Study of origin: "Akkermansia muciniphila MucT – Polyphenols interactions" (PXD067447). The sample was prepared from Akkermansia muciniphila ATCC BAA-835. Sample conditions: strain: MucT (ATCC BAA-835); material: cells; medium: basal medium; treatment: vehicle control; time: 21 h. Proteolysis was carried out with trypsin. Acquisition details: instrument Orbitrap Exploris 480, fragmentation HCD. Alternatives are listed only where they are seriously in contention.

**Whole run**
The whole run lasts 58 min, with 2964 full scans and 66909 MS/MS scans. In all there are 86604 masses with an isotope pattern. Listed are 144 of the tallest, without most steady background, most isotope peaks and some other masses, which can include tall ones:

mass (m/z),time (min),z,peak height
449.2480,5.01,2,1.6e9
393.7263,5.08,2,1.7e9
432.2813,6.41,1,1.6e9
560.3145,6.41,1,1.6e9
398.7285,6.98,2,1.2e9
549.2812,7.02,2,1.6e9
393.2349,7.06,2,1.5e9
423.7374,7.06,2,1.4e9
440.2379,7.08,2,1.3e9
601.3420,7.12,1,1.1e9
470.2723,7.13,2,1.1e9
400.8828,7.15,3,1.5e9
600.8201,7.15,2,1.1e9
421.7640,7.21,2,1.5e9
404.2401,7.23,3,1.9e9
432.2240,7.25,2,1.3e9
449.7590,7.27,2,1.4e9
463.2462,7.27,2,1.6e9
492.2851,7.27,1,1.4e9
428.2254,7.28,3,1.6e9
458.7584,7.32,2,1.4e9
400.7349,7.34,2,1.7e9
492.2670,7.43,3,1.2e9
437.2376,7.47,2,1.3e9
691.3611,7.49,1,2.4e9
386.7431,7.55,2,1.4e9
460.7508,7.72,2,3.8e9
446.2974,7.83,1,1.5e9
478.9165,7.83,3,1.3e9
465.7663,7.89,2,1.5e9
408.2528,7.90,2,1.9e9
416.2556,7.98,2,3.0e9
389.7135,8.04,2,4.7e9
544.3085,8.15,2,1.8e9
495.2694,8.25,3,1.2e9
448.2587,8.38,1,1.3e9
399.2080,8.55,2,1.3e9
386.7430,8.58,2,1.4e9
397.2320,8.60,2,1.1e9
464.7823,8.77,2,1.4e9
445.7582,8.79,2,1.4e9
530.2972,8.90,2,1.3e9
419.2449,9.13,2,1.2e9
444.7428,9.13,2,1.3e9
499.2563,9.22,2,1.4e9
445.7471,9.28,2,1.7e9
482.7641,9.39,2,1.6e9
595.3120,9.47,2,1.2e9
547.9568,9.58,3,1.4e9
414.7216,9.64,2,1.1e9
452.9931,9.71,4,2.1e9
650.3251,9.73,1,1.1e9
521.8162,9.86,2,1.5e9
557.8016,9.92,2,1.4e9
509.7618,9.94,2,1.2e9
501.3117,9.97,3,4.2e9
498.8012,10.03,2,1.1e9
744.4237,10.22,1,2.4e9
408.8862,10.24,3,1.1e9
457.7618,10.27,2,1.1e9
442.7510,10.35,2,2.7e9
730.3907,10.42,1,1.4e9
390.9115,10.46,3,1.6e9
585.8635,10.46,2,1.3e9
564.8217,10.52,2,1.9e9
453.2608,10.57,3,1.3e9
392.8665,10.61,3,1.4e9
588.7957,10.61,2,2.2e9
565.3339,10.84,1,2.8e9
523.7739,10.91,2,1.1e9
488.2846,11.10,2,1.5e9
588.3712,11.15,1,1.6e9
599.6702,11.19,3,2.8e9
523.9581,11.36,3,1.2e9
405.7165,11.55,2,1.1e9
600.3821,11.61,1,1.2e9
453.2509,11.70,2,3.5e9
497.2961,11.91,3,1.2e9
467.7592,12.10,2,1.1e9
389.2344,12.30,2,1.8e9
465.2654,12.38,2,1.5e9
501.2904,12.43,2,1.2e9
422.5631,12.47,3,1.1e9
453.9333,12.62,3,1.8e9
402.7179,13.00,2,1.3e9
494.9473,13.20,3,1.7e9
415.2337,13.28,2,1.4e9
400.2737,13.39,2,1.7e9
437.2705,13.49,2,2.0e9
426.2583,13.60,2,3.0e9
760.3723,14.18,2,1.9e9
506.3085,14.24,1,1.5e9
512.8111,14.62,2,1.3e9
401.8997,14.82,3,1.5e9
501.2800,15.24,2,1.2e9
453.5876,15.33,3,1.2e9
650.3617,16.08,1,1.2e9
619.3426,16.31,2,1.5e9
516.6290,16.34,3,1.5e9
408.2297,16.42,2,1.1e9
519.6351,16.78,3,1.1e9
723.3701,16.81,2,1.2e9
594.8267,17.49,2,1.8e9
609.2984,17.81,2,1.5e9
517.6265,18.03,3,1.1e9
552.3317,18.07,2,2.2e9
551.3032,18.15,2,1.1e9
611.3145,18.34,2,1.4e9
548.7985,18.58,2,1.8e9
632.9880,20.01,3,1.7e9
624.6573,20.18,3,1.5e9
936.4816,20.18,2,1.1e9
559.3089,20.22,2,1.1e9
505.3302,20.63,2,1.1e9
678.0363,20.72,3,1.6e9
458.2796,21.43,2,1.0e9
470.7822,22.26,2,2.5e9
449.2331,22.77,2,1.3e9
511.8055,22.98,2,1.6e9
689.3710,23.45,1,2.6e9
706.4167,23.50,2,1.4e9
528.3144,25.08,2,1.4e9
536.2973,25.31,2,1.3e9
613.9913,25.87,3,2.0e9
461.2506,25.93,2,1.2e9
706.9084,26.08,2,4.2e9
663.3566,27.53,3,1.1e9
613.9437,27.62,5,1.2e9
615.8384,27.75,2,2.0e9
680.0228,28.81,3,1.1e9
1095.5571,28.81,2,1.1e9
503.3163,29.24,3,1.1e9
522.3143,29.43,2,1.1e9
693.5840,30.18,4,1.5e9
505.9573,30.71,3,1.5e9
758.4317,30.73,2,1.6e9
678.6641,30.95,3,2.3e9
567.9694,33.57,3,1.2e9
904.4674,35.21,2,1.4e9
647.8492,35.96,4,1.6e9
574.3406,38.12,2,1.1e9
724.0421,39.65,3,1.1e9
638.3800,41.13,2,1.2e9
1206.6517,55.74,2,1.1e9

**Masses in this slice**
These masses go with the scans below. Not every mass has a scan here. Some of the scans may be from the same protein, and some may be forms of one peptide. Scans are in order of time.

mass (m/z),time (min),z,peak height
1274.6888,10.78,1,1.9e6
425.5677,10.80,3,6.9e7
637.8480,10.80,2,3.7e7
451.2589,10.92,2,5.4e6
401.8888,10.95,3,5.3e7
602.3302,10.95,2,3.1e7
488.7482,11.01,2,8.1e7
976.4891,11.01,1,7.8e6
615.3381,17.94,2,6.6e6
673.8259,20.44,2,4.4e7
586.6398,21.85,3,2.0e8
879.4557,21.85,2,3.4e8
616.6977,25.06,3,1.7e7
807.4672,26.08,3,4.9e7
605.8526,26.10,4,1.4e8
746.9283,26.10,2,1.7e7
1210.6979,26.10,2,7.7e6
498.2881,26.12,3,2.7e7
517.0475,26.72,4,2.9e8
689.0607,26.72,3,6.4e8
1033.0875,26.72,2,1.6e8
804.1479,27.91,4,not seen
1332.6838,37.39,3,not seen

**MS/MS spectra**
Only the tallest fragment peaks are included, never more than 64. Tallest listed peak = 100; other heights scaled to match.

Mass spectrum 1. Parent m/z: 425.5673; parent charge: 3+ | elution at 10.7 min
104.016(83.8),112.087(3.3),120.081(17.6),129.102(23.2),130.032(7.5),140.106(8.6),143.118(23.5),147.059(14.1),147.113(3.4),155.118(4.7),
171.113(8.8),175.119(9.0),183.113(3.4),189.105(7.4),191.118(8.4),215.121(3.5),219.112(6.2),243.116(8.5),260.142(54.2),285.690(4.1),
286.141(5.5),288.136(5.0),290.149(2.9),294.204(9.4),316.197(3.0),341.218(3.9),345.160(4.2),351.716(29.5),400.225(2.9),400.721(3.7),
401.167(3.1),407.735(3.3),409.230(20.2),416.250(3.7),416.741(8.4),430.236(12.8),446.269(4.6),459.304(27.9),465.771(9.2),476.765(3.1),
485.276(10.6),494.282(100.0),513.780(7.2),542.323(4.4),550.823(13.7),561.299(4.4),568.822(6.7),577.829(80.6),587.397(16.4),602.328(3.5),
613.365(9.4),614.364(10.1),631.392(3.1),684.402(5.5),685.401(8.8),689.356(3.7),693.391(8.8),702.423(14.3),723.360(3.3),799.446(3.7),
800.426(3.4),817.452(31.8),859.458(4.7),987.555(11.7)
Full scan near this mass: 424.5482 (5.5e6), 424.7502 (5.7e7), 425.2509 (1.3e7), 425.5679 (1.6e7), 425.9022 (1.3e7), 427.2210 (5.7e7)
Proposed peptide: C[Propionamide]IGIDDKGRVK (prob. 0.90)
Protein: Polyribonucleotide nucleotidyltransferase (pnp, B2UNA9)
What each peak is: 494.282 y9²⁺; 260.142 a2; 817.452 y7; 351.716 y6²⁺; 459.304 y4; 143.118 int IG-CO; 129.102 y1-H2O; 409.230 y7²⁺; 587.397 y5; 702.423 y6; 147.059 a1; 550.823 y10²⁺; 987.555 y9; 485.276 y9-H2O²⁺; 294.204 y5²⁺; 465.771 y8²⁺; 171.113 int IG; 685.401 y6-NH3; 286.141 int GID; 288.136 b2; 345.160 b3; 285.690 y5-NH3²⁺; 400.721 y7-NH3²⁺; 799.446 y7-H2O; 147.113 y1; 800.426 y7-NH3; 112.087 imm(R-NH3); 401.167 int GIDD; 400.225 y7-H2O²⁺

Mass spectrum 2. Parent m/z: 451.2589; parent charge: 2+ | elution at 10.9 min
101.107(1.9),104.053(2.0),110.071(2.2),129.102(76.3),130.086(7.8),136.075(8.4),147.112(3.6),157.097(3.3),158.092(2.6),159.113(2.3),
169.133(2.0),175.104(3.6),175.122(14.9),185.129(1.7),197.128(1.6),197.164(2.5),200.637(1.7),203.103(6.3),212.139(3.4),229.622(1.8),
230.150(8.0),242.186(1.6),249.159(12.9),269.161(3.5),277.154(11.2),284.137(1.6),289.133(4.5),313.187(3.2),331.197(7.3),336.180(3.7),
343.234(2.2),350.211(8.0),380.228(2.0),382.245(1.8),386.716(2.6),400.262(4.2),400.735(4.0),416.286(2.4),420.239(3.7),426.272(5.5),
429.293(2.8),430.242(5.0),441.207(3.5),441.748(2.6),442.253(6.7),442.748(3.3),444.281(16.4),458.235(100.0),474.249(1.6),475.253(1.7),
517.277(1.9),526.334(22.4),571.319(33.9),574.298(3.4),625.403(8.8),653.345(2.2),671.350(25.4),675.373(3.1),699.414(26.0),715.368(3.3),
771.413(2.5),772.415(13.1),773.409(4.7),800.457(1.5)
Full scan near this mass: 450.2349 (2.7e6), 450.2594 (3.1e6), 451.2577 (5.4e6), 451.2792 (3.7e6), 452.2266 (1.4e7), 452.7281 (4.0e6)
Proposed peptide: TTKIPADR (prob. 0.99)
Protein: Polyribonucleotide nucleotidyltransferase (pnp, B2UNA9)
What each peak is: 458.235 y4; 571.319 y5; 699.414 y6; 444.281 b4; 277.154 y5-H2O²⁺; 350.211 y6²⁺; 230.150 int TK; 331.197 b3; 442.253 precursor-H2O²⁺; 203.103 b2; 426.272 b4-H2O; 400.735 y7²⁺; 441.207 y4-NH3; 212.139 int TK-H2O; 442.748 precursor-NH3²⁺; 313.187 b3-H2O; 158.092 y1-NH3; 416.286 a4; 343.234 int TKI; 101.107 imm(K); 229.622 y4²⁺; 242.186 int KI; 800.457 y7

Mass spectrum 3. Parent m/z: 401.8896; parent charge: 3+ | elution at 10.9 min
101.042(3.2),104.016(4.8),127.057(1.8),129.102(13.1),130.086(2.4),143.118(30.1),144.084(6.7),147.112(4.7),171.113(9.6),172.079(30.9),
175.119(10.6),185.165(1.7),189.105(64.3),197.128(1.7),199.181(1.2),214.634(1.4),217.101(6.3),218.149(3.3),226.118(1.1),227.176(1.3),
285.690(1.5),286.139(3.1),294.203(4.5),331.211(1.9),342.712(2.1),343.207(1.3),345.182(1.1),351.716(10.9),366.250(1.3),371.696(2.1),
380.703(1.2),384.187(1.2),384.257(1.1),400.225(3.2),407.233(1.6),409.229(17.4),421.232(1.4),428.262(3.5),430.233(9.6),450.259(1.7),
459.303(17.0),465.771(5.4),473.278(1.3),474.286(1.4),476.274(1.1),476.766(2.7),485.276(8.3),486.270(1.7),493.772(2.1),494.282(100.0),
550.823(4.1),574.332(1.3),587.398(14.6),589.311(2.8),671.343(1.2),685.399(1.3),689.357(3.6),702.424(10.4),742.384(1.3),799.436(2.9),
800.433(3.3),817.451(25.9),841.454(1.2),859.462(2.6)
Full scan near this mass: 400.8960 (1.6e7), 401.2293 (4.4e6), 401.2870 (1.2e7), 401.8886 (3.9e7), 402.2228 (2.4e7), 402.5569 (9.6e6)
Against scan 1, the neutral mass is about 71.03 Da lighter. Recurring here: that scan's y5²⁺, y6, y6²⁺, y7, y7²⁺, y8²⁺, y9²⁺ and y10²⁺. Moved by the same mass: scan 1's b2 to 217.101.
Proposed peptide: CIGIDDKGRVK (prob. 0.99)
Protein: Polyribonucleotide nucleotidyltransferase (pnp, B2UNA9)
What each peak is: 494.282 y9²⁺; 189.105 a2; 143.118 int IG-CO; 817.451 y7; 409.229 y7²⁺; 459.303 y4; 587.398 y5; 129.102 y1-H2O; 351.716 y6²⁺; 702.424 y6; 171.113 int IG; 485.276 y9-H2O²⁺; 217.101 b2; 465.771 y8²⁺; 147.112 y1; 294.203 y5²⁺; 550.823 y10²⁺; 400.225 y7-H2O²⁺; 286.139 int GID; 799.436 y7-H2O; 130.086 y1-NH3; 342.712 y6-H2O²⁺; 285.690 y5-NH3²⁺; 343.207 y6-NH3²⁺; 685.399 y6-NH3

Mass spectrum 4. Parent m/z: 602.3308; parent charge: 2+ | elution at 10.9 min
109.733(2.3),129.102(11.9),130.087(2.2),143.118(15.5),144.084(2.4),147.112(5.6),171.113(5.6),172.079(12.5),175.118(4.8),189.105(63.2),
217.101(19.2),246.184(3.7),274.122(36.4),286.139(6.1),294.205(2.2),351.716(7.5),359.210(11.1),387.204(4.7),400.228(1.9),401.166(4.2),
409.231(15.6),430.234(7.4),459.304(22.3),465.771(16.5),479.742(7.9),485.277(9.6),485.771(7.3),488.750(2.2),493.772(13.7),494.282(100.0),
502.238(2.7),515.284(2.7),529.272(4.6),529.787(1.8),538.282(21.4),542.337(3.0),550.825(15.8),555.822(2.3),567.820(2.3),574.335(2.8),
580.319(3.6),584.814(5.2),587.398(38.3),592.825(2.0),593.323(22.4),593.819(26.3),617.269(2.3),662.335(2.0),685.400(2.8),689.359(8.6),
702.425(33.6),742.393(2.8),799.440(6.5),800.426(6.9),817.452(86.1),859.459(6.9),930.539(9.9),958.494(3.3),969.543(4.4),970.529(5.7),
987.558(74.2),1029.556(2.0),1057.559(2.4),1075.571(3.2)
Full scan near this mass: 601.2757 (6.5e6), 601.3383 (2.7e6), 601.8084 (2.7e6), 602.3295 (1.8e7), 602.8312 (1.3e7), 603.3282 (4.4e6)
The same neutral mass as scan 3, at another charge and at about the same time. Shared peaks include that scan's y5²⁺, y6, y6²⁺, y7, y7²⁺, y8²⁺, y9²⁺ and y10²⁺.
Proposed peptide: CIGIDDKGRVK (prob. 0.99)
Protein: Polyribonucleotide nucleotidyltransferase (pnp, B2UNA9)
What each peak is: 494.282 y9²⁺; 817.452 y7; 987.558 y9; 189.105 a2; 587.398 y5; 274.122 b3; 702.425 y6; 593.819 precursor-NH3²⁺; 593.323 precursor-H2O²⁺; 459.304 y4; 217.101 b2; 465.771 y8²⁺; 550.825 y10²⁺; 409.231 y7²⁺; 143.118 int IG-CO; 129.102 y1-H2O; 359.210 a4; 930.539 y8; 485.277 y9-H2O²⁺; 479.742 b9²⁺; 351.716 y6²⁺; 485.771 y9-NH3²⁺; 800.426 y7-NH3; 799.440 y7-H2O; 286.139 int GID; 970.529 y9-NH3; 147.112 y1; 171.113 int IG; 387.204 b4; 529.272 b10²⁺; 969.543 y9-H2O; 401.166 int GIDD; 246.184 y2; 685.400 y6-NH3; 502.238 b5; 130.087 y1-NH3; 294.205 y5²⁺; 400.228 y7-H2O²⁺

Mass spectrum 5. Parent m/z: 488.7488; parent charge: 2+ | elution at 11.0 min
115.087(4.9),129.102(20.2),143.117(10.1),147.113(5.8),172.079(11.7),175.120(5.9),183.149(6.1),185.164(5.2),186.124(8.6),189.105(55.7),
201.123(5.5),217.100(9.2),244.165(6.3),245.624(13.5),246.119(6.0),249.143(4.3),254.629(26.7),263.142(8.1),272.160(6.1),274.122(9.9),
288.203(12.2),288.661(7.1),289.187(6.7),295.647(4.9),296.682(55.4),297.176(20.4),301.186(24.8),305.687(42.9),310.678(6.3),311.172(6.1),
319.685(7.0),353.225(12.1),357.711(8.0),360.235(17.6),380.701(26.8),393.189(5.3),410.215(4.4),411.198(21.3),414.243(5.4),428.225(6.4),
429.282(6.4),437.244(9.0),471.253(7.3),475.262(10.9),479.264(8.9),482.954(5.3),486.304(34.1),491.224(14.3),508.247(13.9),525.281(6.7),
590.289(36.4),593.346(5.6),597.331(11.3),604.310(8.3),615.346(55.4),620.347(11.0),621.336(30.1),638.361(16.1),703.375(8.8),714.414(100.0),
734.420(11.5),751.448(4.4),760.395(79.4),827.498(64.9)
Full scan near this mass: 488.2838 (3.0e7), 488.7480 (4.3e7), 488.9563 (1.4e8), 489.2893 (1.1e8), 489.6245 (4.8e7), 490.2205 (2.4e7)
Compared with scan 3, this peptide measures about 227.16 Da lighter. Recurring here: scan 3's b2. Shifted by that mass, divided by the ion's charge: scan 3's y5 to 360.235 (y3 here), y6 to 475.262 (y4 here), y7 to 590.289 (y5 here), y7²⁺ to 295.647 (y5²⁺ here), y9²⁺ to 380.701 (y7²⁺ here).
Proposed peptide: CIGIDDKGR (prob. 0.99)
Protein: Polyribonucleotide nucleotidyltransferase (pnp, B2UNA9)
What each peak is: 760.395 y7; 189.105 a2; 590.289 y5; 380.701 y7²⁺; 360.235 y3; 475.262 y4; 274.122 b3; 217.100 b2; 437.244 y8²⁺; 703.375 y6; 175.120 y1; 295.647 y5²⁺
Probable co-eluting peptide: QGKNPLIVEGKGPK, charge 3, m/z 488.96; its peaks: 147.113 y1; 244.165 y2; 301.186 y3; 428.225 b4; 429.282 y4; 486.304 y5; 525.281 b5; 615.346 y6; 638.361 b6; 714.414 y7; 751.448 b7; 827.498 y8

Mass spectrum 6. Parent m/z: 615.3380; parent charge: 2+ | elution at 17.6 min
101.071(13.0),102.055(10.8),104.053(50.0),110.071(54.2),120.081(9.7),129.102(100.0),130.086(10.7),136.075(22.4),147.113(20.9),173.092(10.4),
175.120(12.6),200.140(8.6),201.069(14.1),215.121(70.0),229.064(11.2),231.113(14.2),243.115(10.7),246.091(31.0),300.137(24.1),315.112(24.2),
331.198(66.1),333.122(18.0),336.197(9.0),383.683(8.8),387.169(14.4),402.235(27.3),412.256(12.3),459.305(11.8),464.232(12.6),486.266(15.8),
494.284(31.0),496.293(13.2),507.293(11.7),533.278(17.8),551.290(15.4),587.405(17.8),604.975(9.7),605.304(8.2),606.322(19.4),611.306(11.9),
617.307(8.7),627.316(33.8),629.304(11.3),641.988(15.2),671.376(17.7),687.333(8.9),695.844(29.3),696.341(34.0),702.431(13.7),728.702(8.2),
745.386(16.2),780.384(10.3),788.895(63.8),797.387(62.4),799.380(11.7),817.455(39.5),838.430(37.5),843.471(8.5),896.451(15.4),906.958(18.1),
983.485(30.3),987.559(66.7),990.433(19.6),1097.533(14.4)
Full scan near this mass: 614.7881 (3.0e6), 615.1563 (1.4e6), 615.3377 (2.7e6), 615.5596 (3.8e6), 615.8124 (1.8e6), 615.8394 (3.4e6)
Compared with scan 4, the neutral mass is about 26.01 Da heavier. Shared peaks include scan 4's y1, y4, y5, y6, y7, y9 and y9²⁺. Shifted by that mass: scan 4's b2 to 243.115, b3 to 300.137.
Proposed peptide: [Delta:H(2)C(2)]-CIGIDDKGRVK (prob. 0.75)
Protein: Polyribonucleotide nucleotidyltransferase (pnp, B2UNA9), if the peptide is right
What each peak is: 129.102 y1-H2O; 215.121 a2; 987.559 y9; 817.455 y7; 494.284 y9²⁺; 300.137 b3; 147.113 y1; 606.322 precursor-H2O²⁺; 533.278 b10-H2O²⁺; 587.405 y5; 702.431 y6; 459.305 y4; 243.115 b2; 130.086 y1-NH3

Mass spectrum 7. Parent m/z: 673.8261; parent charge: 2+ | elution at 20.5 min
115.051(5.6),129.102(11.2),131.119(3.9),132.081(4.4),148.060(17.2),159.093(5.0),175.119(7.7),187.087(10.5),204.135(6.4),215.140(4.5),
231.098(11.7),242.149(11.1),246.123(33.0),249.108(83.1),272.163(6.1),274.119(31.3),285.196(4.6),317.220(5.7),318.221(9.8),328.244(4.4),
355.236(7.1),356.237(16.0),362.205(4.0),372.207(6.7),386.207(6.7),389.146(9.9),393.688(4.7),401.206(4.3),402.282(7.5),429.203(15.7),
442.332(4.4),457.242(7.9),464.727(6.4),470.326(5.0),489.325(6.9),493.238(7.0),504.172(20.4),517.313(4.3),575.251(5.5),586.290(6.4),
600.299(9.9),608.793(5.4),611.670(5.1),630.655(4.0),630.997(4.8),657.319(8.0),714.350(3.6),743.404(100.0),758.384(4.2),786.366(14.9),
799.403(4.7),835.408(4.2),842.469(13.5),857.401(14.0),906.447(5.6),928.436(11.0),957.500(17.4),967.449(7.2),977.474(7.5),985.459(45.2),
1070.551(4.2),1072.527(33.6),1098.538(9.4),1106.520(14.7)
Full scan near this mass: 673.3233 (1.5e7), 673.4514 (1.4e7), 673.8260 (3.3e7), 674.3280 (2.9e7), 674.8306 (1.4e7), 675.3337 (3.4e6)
Proposed peptide: DAKAAEAEAAGITE (prob. 0.99)
Protein: Polyribonucleotide nucleotidyltransferase (pnp, B2UNA9)
What each peak is: 249.108 y2; 985.459 b11; 148.060 y1; 429.203 b9²⁺; 786.366 b8; 857.401 b9; 231.098 y2-H2O; 242.149 int AGI; 928.436 b10; 600.299 b13²⁺; 1098.538 b12; 657.319 b7; 457.242 b5; 967.449 b11-H2O; 493.238 b11²⁺; 386.207 b4; 586.290 b6; 464.727 b10²⁺; 272.163 int GIT; 393.688 b8²⁺; 401.206 y4-H2O; 1070.551 a12

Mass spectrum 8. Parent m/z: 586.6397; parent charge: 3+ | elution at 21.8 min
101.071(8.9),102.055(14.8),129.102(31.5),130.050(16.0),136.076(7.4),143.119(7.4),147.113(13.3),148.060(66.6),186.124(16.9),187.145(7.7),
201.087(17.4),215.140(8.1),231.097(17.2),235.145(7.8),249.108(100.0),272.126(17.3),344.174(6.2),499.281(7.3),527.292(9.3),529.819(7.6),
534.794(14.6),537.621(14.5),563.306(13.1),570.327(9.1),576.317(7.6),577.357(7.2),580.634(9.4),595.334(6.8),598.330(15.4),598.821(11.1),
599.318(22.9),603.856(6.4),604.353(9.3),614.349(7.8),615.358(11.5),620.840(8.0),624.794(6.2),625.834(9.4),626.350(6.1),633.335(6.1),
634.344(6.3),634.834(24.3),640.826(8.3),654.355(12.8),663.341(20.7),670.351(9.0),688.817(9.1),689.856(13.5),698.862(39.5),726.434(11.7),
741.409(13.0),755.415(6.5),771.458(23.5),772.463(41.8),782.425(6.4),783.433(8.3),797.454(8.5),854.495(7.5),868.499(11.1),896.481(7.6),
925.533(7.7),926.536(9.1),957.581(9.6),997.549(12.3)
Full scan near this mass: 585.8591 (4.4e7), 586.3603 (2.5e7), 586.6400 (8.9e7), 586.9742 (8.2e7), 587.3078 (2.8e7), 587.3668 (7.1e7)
Compared with scan 7, the neutral mass is about 411.26 Da heavier. The peaks in common include that scan's y1 and y2. Shifted by that mass, divided by the ion's charge: that scan's b4 to 797.454 (b8 here), b5 to 868.499 (b9 here), b6 to 997.549 (b10 here), b8²⁺ to 599.318 (b12²⁺ here), b9²⁺ to 634.834 (b13²⁺ here).
Proposed peptide: AALRDAKAAEAEAAGITE (prob. 0.99)
Protein: Polyribonucleotide nucleotidyltransferase (pnp, B2UNA9)
What each peak is: 249.108 y2; 148.060 y1; 698.862 b15²⁺; 634.834 b13²⁺; 599.318 b12²⁺; 201.087 int AE; 272.126 int AAE; 231.097 y2-H2O; 130.050 y1-H2O; 598.330 b6; 102.055 imm(E); 534.794 b11²⁺; 689.856 b15-H2O²⁺; 997.549 b10; 726.434 b7; 868.499 b9; 580.634 precursor-H2O³⁺; 625.834 b13-H2O²⁺; 527.292 b5; 670.351 b14²⁺; 797.454 b8; 215.140 int IT; 187.145 int IT-CO; 499.281 b10²⁺; 755.415 b16²⁺

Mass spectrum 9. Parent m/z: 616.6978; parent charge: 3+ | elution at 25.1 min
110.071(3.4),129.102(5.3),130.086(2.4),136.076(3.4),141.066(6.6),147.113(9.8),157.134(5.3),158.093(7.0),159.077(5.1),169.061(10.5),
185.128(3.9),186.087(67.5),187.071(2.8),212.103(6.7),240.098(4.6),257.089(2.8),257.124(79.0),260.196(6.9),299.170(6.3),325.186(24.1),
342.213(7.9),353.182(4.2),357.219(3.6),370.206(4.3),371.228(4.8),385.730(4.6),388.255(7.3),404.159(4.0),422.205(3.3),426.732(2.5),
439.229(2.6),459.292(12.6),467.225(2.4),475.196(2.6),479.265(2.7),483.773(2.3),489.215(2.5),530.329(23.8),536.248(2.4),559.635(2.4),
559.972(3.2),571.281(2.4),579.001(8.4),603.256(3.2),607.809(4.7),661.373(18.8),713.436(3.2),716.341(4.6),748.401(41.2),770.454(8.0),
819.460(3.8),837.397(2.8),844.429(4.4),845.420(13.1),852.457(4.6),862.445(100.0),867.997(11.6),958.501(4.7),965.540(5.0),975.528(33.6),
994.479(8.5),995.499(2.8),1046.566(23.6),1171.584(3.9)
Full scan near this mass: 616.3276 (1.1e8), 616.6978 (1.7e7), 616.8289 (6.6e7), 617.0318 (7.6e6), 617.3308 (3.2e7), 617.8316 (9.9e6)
Proposed peptide: IPADRIGELIGPGGKNIK (prob. 0.90)
Protein: Polyribonucleotide nucleotidyltransferase (pnp, B2UNA9)
What each peak is: 325.186 b6-NH3²⁺; 867.997 y17²⁺; 147.113 y1; 579.001 y17³⁺; 770.454 y8; 260.196 y2; 129.102 y1-H2O; 965.540 b9; 852.457 b8; 385.730 y8²⁺; 357.219 y7²⁺; 713.436 y7; 426.732 b8²⁺; 130.086 y1-NH3
Probable co-eluting peptide: ANALNSMAAQIK, charge 2, m/z 616.33; its peaks: 186.087 b2; 257.124 b3; 370.206 b4; 388.255 y3; 459.292 y4; 530.329 y5; 571.281 b6; 661.373 y6; 748.401 y7; 862.445 y8; 975.528 y9; 1046.566 y10

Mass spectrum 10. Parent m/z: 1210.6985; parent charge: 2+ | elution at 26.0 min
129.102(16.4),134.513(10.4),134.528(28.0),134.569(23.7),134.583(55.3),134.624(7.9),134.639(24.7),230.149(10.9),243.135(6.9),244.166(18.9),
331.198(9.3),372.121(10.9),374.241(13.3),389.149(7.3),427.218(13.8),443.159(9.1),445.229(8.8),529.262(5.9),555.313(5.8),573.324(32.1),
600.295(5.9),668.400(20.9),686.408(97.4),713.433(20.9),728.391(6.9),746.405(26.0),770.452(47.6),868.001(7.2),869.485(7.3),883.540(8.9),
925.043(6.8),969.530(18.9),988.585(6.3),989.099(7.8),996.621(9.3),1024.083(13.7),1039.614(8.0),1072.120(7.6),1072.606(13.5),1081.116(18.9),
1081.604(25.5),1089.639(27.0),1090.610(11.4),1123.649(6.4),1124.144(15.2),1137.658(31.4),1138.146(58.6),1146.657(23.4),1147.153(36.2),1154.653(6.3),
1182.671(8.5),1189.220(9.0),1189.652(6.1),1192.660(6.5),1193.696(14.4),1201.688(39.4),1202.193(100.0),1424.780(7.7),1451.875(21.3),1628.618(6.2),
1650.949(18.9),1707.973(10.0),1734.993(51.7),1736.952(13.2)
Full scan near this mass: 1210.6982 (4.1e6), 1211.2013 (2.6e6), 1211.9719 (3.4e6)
Against scan 9, the neutral mass is about 572.31 Da heavier. Shared peaks include that scan's y7, y8 and y17²⁺. Moved by the same mass: that scan's b8 to 1424.780 (b13 here).
Proposed peptide: IETTKIPADRIGELIGPGGKNIK (prob. 0.99)
Protein: Polyribonucleotide nucleotidyltransferase (pnp, B2UNA9)
What each peak is: 1202.193 precursor-NH3²⁺; 686.408 b6; 1734.993 y17; 770.452 y8; 1201.688 precursor-H2O²⁺; 573.324 b5; 1137.658 b22²⁺; 1089.639 y21²⁺; 1451.875 y14; 668.400 b6-H2O; 713.433 y7; 1081.116 b21²⁺; 1650.949 b15; 969.530 b9; 129.102 y1-H2O; 427.218 b4-H2O; 1024.083 b20²⁺; 374.241 y3; 230.149 int TK; 1707.973 b16; 331.198 int TTK; 996.621 y10; 883.540 y9; 445.229 b4; 1424.780 b13; 868.001 y17²⁺; 243.135 b2; 988.585 y19²⁺; 555.313 b5-H2O

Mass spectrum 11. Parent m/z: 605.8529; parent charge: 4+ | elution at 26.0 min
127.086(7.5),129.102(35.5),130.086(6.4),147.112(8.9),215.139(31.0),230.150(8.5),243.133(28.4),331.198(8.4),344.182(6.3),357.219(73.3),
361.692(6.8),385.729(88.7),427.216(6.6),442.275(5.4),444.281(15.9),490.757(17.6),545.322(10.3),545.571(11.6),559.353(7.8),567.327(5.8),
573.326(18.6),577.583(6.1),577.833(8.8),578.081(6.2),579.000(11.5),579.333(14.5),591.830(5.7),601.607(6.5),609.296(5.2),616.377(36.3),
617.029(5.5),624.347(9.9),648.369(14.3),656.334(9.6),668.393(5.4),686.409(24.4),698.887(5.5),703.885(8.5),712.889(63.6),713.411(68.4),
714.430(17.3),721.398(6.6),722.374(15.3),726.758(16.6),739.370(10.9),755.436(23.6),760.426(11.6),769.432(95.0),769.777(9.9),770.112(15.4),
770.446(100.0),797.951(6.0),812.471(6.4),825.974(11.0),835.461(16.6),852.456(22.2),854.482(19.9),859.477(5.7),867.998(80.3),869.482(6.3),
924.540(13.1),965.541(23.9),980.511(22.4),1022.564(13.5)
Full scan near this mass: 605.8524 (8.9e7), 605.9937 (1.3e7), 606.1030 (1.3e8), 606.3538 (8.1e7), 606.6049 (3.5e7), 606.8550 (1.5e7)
Same neutral mass as scan 10, at another charge and at about the same time. The peaks in common include that scan's b2, b5, b6, y8 and y17²⁺.
Proposed peptide: IETTKIPADRIGELIGPGGKNIK (prob. 0.99)
Protein: Polyribonucleotide nucleotidyltransferase (pnp, B2UNA9)
What each peak is: 770.446 y8; 769.432 b14²⁺; 385.729 y8²⁺; 867.998 y17²⁺; 357.219 y7²⁺; 712.889 b13²⁺; 616.377 y6; 129.102 y1-H2O; 215.139 a2; 243.133 b2; 686.409 b6; 573.326 b5; 726.758 y21³⁺; 444.281 int TTKI; 770.112 y22³⁺ isotope; 579.333 y17³⁺ isotope; 648.369 b12²⁺; 924.540 y18²⁺; 545.571 y21⁴⁺ isotope; 760.426 b14-H2O²⁺; 579.000 y17³⁺; 825.974 b15²⁺; 545.322 y21⁴⁺; 769.777 y22³⁺; 147.112 y1; 577.833 y22⁴⁺ isotope; 703.885 b13-H2O²⁺; 230.150 int TK; 331.198 int TTK; 559.353 y5; 427.216 b4-H2O; 130.086 y1-NH3; 344.182 b3; 578.081 y22⁴⁺ 2nd isotope; 577.583 y22⁴⁺; 567.327 int PGGKNI; 859.477 y17-NH3²⁺; 668.393 b6-H2O; 442.275 y9²⁺
Probable co-eluting peptide: RHPSMLIPNLCHGLAR, charge 3, m/z 605.66; its peaks: 609.296 b5; 722.374 b6; 835.461 b7; 980.511 y9

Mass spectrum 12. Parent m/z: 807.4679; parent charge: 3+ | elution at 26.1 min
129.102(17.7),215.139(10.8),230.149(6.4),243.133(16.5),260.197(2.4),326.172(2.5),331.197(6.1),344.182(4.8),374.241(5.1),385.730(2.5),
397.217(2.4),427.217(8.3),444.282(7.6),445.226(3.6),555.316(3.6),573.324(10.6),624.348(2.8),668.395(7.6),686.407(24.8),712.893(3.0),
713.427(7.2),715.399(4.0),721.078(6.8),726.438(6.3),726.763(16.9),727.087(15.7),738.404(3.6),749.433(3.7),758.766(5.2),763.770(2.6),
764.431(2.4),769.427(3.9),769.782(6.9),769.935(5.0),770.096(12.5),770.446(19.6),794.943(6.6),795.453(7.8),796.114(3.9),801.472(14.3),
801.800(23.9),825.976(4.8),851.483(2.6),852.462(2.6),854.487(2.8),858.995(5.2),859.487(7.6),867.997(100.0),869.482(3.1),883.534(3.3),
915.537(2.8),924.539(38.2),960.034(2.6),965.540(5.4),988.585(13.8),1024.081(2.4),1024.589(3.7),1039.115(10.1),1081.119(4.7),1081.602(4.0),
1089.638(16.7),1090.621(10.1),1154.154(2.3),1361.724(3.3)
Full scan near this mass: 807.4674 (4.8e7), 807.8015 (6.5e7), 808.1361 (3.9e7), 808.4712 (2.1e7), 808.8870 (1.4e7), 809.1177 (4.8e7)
Same neutral mass as scan 10, in a different charge state and at about the same time. Recurring here: that scan's b20²⁺, y3, y7, y8, y9, y17²⁺, y19²⁺ and y21²⁺.
Proposed peptide: IETTKIPADRIGELIGPGGKNIK (prob. 0.99)
Protein: Polyribonucleotide nucleotidyltransferase (pnp, B2UNA9)
What each peak is: 867.997 y17²⁺; 924.539 y18²⁺; 686.407 b6; 801.800 precursor-NH3³⁺; 770.446 y8; 129.102 y1-H2O; 726.763 y21³⁺; 1089.638 y21²⁺; 243.133 b2; 801.472 precursor-H2O³⁺; 988.585 y19²⁺; 215.139 a2; 573.324 b5; 1039.115 y20²⁺; 427.217 b4-H2O; 859.487 y17-NH3²⁺; 444.282 int TTKI; 668.395 b6-H2O; 713.427 y7; 230.149 int TK; 726.438 y14²⁺; 331.197 int TTK; 858.995 y17-H2O²⁺; 374.241 y3; 769.935 b14²⁺ isotope; 825.976 b15²⁺; 344.182 b3; 769.427 b14²⁺; 1024.589 b20²⁺ isotope; 555.316 b5-H2O; 445.226 b4; 883.534 y9; 712.893 b13²⁺; 915.537 y18-H2O²⁺; 960.034 b19²⁺; 385.730 y8²⁺; 326.172 b3-H2O; 1024.081 b20²⁺; 260.197 y2; 1154.154 y22²⁺

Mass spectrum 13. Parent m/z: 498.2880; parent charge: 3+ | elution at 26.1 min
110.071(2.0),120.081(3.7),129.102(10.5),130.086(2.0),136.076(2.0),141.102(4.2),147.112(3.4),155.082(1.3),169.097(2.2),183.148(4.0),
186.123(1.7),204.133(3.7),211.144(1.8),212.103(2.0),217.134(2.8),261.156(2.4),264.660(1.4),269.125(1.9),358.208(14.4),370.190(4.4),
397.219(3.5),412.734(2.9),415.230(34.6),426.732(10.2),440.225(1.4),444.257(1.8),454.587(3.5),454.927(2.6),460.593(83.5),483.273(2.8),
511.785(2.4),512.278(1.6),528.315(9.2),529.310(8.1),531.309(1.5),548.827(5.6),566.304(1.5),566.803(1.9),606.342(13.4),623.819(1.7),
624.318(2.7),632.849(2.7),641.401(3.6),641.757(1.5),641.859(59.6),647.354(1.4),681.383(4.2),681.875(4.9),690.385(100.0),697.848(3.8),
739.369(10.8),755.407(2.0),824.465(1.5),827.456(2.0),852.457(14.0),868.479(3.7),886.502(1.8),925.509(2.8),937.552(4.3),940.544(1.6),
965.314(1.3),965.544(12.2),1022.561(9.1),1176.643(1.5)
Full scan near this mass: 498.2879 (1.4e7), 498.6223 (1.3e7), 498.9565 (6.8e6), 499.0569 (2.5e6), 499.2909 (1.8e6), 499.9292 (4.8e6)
Against scan 9, this peptide measures about 355.23 Da lighter. Recurring here: that scan's b8, b8²⁺, b9 and y1. Shifted by that mass, divided by the ion's charge: that scan's y7 to 358.208 (y4 here), y8 to 415.230 (y5 here), y17²⁺ to 690.385 (y14²⁺ here), y17³⁺ to 460.593 (y14³⁺ here).
Proposed peptide: IPADRIGELIGPGGK (prob. 0.99)
Protein: Polyribonucleotide nucleotidyltransferase (pnp, B2UNA9)
What each peak is: 690.385 y14²⁺; 460.593 y14³⁺; 641.859 y13²⁺; 415.230 y5; 358.208 y4; 852.457 b8; 606.342 y12²⁺; 965.544 b9; 129.102 y1-H2O; 426.732 b8²⁺; 528.315 y6; 548.827 y11²⁺; 681.875 y14-NH3²⁺; 937.552 a9; 141.102 int PA-CO; 681.383 y14-H2O²⁺; 183.148 a2; 204.133 y2; 641.401 y7; 147.112 y1; 483.273 b9²⁺; 632.849 y13-H2O²⁺; 261.156 y3; 169.097 int PA; 212.103 int GPG; 827.456 y9; 130.086 y1-NH3; 269.125 int GPGG; 211.144 b2; 186.123 y2-H2O; 940.544 y10; 824.465 a8; 440.225 int PADR; 264.660 y6²⁺; 155.082 int GP

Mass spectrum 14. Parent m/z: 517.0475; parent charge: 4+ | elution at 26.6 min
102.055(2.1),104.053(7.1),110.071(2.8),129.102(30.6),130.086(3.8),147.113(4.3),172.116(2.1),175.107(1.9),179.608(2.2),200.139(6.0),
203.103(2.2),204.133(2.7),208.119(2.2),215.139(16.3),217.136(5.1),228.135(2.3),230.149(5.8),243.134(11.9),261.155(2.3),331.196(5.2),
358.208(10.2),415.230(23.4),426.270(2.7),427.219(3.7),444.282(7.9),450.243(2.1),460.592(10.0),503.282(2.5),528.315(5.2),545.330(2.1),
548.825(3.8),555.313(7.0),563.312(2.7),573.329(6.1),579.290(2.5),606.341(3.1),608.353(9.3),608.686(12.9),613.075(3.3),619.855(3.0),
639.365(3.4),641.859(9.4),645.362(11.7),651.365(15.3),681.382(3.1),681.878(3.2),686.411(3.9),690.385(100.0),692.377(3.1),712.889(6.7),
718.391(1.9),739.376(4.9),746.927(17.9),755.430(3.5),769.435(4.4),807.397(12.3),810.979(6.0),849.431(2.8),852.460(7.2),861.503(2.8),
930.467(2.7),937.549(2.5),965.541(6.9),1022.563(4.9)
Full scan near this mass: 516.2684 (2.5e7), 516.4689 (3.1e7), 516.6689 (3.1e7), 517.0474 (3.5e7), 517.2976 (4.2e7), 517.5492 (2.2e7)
Compared with scan 12, the neutral mass is about 355.22 Da lighter. Shared peaks include scan 12's b2, b5, b6, b13²⁺ and b14²⁺. Moved by the same mass, divided by the ion's charge: scan 12's y7 to 358.208 (y4 here), y8 to 415.230 (y5 here), y8²⁺ to 208.119 (y5²⁺ here), y9 to 528.315 (y6 here), y14²⁺ to 548.825 (y11²⁺ here).
Proposed peptide: IETTKIPADRIGELIGPGGK (prob. 0.99)
Protein: Polyribonucleotide nucleotidyltransferase (pnp, B2UNA9)
What each peak is: 690.385 y14²⁺; 129.102 y1-H2O; 415.230 y5; 746.927 y15²⁺; 215.139 a2; 651.365 y19³⁺; 608.686 y18³⁺ isotope; 243.134 b2; 358.208 y4; 460.592 y14³⁺; 641.859 y13²⁺; 608.353 y18³⁺; 444.282 int TTKI; 555.313 b5-H2O; 712.889 b13²⁺; 573.329 b5; 810.979 y16²⁺; 230.149 int TK; 331.196 int TTK; 528.315 y6; 769.435 b14²⁺; 147.113 y1; 686.411 b6; 548.825 y11²⁺; 130.086 y1-NH3; 427.219 b4-H2O; 639.365 b12-H2O²⁺; 681.878 y14-NH3²⁺; 681.382 y14-H2O²⁺; 606.341 y12²⁺; 619.855 b11²⁺; 861.503 y17²⁺; 563.312 b10²⁺; 204.133 y2; 261.155 y3; 203.103 int TT; 179.608 y4²⁺; 208.119 y5²⁺; 545.330 a5; 102.055 imm(E); 175.107 int TT-CO

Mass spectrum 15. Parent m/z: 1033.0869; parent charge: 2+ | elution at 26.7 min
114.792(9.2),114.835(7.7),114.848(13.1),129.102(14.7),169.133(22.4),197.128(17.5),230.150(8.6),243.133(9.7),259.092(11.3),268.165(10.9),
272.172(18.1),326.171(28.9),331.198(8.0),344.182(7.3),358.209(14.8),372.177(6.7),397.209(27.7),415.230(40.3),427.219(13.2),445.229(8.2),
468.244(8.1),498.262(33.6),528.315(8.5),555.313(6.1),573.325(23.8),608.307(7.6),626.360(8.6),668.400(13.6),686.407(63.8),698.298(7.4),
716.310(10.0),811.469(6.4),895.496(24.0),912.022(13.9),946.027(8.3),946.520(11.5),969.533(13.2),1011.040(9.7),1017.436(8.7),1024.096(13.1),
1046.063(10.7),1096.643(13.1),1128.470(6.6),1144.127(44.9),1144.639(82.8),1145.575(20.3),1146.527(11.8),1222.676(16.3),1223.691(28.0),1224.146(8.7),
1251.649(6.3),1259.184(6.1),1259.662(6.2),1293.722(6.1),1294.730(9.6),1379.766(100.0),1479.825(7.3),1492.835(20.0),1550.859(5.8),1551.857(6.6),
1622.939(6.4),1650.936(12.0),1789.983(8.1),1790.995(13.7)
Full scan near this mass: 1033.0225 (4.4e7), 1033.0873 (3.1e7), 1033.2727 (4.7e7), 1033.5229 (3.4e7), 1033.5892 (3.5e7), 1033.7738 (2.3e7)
The same neutral mass as scan 14, at another charge and at about the same time. The peaks in common include that scan's b2, b5, b6, y4, y5 and y6.
Proposed peptide: IETTKIPADRIGELIGPGGK (prob. 0.90)
Protein: Polyribonucleotide nucleotidyltransferase (pnp, B2UNA9)
What each peak is: 1379.766 y14; 686.407 b6; 415.230 y5; 326.171 b3-H2O; 397.209 int IPAD; 573.325 b5; 1492.835 y15; 358.209 y4; 129.102 y1-H2O; 912.022 y18²⁺; 668.400 b6-H2O; 427.219 b4-H2O; 969.533 b9; 1096.643 y11; 1650.936 b15; 268.165 int IGP; 243.133 b2; 230.150 int TK; 528.315 y6; 445.229 b4; 331.198 int TTK; 344.182 b3; 1622.939 a15; 555.313 b5-H2O

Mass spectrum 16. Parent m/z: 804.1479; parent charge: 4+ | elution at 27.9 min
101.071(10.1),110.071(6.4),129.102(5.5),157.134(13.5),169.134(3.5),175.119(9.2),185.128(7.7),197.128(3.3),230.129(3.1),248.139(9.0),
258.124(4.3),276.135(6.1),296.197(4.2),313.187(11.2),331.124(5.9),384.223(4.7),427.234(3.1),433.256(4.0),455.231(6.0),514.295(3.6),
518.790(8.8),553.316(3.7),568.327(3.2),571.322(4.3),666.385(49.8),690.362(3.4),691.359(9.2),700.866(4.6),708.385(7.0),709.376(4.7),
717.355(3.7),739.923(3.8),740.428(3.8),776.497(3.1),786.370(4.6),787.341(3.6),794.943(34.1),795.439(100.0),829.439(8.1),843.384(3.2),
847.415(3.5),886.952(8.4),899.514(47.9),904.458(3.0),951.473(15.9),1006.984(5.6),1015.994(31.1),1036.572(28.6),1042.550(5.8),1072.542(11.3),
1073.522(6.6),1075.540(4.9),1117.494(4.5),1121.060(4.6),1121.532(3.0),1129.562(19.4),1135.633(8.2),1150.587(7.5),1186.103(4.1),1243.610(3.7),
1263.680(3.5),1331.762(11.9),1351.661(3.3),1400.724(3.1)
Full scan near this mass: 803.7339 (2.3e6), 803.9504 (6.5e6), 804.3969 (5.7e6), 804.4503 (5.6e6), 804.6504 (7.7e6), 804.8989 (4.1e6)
Proposed peptide: AIQAESGADINIEEDGTVHIYAAKQEGLDR (prob. 0.99)
Protein: Polyribonucleotide nucleotidyltransferase (pnp, B2UNA9)
What each peak is: 1015.994 y18²⁺; 1129.562 y20²⁺; 951.473 y17²⁺; 157.134 a2; 1072.542 y19²⁺; 313.187 b3; 101.071 imm(Q); 175.119 y1; 886.952 y16²⁺; 829.439 y15²⁺; 185.128 b2; 1150.587 y10; 110.071 imm(H); 331.124 int SGAD; 1006.984 y18-H2O²⁺; 384.223 b4; 700.866 y12²⁺; 1121.060 y20-NH3²⁺; 1186.103 y21²⁺; 1243.610 y22²⁺; 717.355 y6; 1263.680 y11; 843.384 b9; 1400.724 y12

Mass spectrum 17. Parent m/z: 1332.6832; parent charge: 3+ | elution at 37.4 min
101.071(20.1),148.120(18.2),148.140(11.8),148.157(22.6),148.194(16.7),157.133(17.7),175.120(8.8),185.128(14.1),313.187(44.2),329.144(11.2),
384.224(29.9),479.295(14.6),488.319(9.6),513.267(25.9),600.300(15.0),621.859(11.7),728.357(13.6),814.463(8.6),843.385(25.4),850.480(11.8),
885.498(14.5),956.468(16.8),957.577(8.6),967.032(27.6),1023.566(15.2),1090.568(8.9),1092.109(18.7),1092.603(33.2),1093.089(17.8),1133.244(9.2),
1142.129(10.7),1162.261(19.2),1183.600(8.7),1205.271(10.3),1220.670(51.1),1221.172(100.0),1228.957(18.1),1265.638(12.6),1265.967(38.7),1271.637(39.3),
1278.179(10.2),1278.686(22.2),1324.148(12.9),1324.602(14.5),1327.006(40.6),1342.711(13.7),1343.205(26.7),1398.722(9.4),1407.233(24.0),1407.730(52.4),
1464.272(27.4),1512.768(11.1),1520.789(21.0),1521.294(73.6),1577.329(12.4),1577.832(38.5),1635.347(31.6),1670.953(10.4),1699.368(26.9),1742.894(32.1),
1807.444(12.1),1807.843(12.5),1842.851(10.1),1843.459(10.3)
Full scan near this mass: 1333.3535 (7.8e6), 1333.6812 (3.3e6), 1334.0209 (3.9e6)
Compared with scan 16, this peptide measures about 782.47 Da heavier. The peaks in common include scan 16's b2, b3, b4, b9 and y1. Shifted by that mass, divided by the ion's charge: scan 16's y12²⁺ to 1092.109 (y19²⁺ here), y15²⁺ to 1220.670 (y22²⁺ here), y16²⁺ to 1278.179 (y23²⁺ here), y17²⁺ to 1342.711 (y24²⁺ here), y18²⁺ to 1407.233 (y25²⁺ here).
Proposed peptide: AIQAESGADINIEEDGTVHIYAAKQEGLDRALELVTR (prob. 0.99)
Protein: Polyribonucleotide nucleotidyltransferase (pnp, B2UNA9)
What each peak is: 1221.172 y22²⁺ isotope; 1521.294 y27²⁺ isotope; 1407.730 y25²⁺ isotope; 1220.670 y22²⁺; 313.187 b3; 1327.006 precursor-NH3³⁺; 1577.832 y28²⁺ isotope; 1092.603 y19²⁺ isotope; 384.224 b4; 967.032 y17²⁺; 1343.205 y24²⁺ isotope; 513.267 b5; 843.385 b9; 1407.233 y25²⁺; 1278.686 y23²⁺ isotope; 1520.789 y27²⁺; 101.071 imm(Q); 1092.109 y19²⁺; 157.133 a2; 956.468 b10; 1023.566 y18²⁺; 600.300 b6; 479.295 y8²⁺; 885.498 y16²⁺; 185.128 b2; 1342.711 y24²⁺; 728.357 b8; 1577.329 y28²⁺; 621.859 y11²⁺; 329.144 int QAE; 1278.179 y23²⁺; 488.319 y4; 1398.722 y25-NH3²⁺; 175.120 y1; 1183.600 b12; 957.577 y8; 814.463 y14²⁺

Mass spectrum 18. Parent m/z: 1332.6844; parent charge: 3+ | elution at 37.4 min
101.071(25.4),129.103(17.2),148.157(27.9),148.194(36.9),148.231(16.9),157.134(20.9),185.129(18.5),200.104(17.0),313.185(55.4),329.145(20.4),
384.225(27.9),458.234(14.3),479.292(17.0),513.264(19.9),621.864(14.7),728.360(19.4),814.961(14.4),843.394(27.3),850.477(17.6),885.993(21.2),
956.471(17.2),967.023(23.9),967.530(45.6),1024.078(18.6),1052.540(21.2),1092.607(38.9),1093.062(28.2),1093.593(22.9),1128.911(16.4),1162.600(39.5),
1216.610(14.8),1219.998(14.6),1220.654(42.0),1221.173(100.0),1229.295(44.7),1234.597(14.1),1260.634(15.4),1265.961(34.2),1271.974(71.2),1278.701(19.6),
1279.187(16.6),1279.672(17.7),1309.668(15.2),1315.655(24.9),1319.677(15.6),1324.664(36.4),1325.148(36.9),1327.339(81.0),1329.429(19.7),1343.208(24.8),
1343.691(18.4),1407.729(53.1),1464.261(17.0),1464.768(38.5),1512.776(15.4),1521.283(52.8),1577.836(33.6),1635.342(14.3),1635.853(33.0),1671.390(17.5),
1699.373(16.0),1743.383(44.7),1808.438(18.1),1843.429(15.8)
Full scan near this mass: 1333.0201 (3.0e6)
The same precursor as scan 17 and at about the same time. The peaks in common include that scan's b5, b8, b9, b10, y8²⁺, y11²⁺, y17²⁺ and y22²⁺.
Proposed peptide: AIQAESGADINIEEDGTVHIYAAKQEGLDRALELVTR (prob. 0.90)
Protein: Polyribonucleotide nucleotidyltransferase (pnp, B2UNA9)
What each peak is: 313.185 b3; 967.530 y17²⁺ isotope; 1220.654 y22²⁺; 384.225 b4; 843.394 b9; 101.071 imm(Q); 967.023 y17²⁺; 157.134 a2; 513.264 b5; 728.360 b8; 185.129 b2; 956.471 b10; 479.292 y8²⁺; 621.864 y11²⁺

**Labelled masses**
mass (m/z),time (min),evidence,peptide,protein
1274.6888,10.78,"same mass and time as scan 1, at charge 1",C[Propionamide]IGIDDKGRVK,pnp
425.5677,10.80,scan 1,C[Propionamide]IGIDDKGRVK,pnp
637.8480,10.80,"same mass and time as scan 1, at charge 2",C[Propionamide]IGIDDKGRVK,pnp
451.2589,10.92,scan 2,TTKIPADR,pnp
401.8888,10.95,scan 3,CIGIDDKGRVK,pnp
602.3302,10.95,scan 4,CIGIDDKGRVK,pnp
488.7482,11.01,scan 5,CIGIDDKGR,pnp
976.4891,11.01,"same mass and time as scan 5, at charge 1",CIGIDDKGR,pnp
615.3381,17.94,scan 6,[Delta:H(2)C(2)]-CIGIDDKGRVK (uncertain),"pnp, if the peptide is right"
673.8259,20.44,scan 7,DAKAAEAEAAGITE,pnp
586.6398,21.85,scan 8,AALRDAKAAEAEAAGITE,pnp
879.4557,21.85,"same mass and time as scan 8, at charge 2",AALRDAKAAEAEAAGITE,pnp
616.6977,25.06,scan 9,IPADRIGELIGPGGKNIK,pnp
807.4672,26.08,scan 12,IETTKIPADRIGELIGPGGKNIK,pnp
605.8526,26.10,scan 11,IETTKIPADRIGELIGPGGKNIK,pnp
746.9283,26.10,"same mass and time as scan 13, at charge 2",IPADRIGELIGPGGK,pnp
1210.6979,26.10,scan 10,IETTKIPADRIGELIGPGGKNIK,pnp
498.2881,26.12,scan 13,IPADRIGELIGPGGK,pnp
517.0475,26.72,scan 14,IETTKIPADRIGELIGPGGK,pnp
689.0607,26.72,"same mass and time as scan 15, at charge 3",IETTKIPADRIGELIGPGGK,pnp
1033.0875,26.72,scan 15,IETTKIPADRIGELIGPGGK,pnp
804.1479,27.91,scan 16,AIQAESGADINIEEDGTVHIYAAKQEGLDR,pnp
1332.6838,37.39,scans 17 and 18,AIQAESGADINIEEDGTVHIYAAKQEGLDRALELVTR,pnp

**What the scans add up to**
- Scans 1, 2, 3, 4, 5, 7, 8, 9, 10, 11, 12, 13, 14, 15, 16, 17 and 18: 11 peptides of Polyribonucleotide nucleotidyltransferase (pnp, B2UNA9). These scans cover residues 561-620, 682-692 and 697-714 of its 714 residues. Scan 6 may belong here too.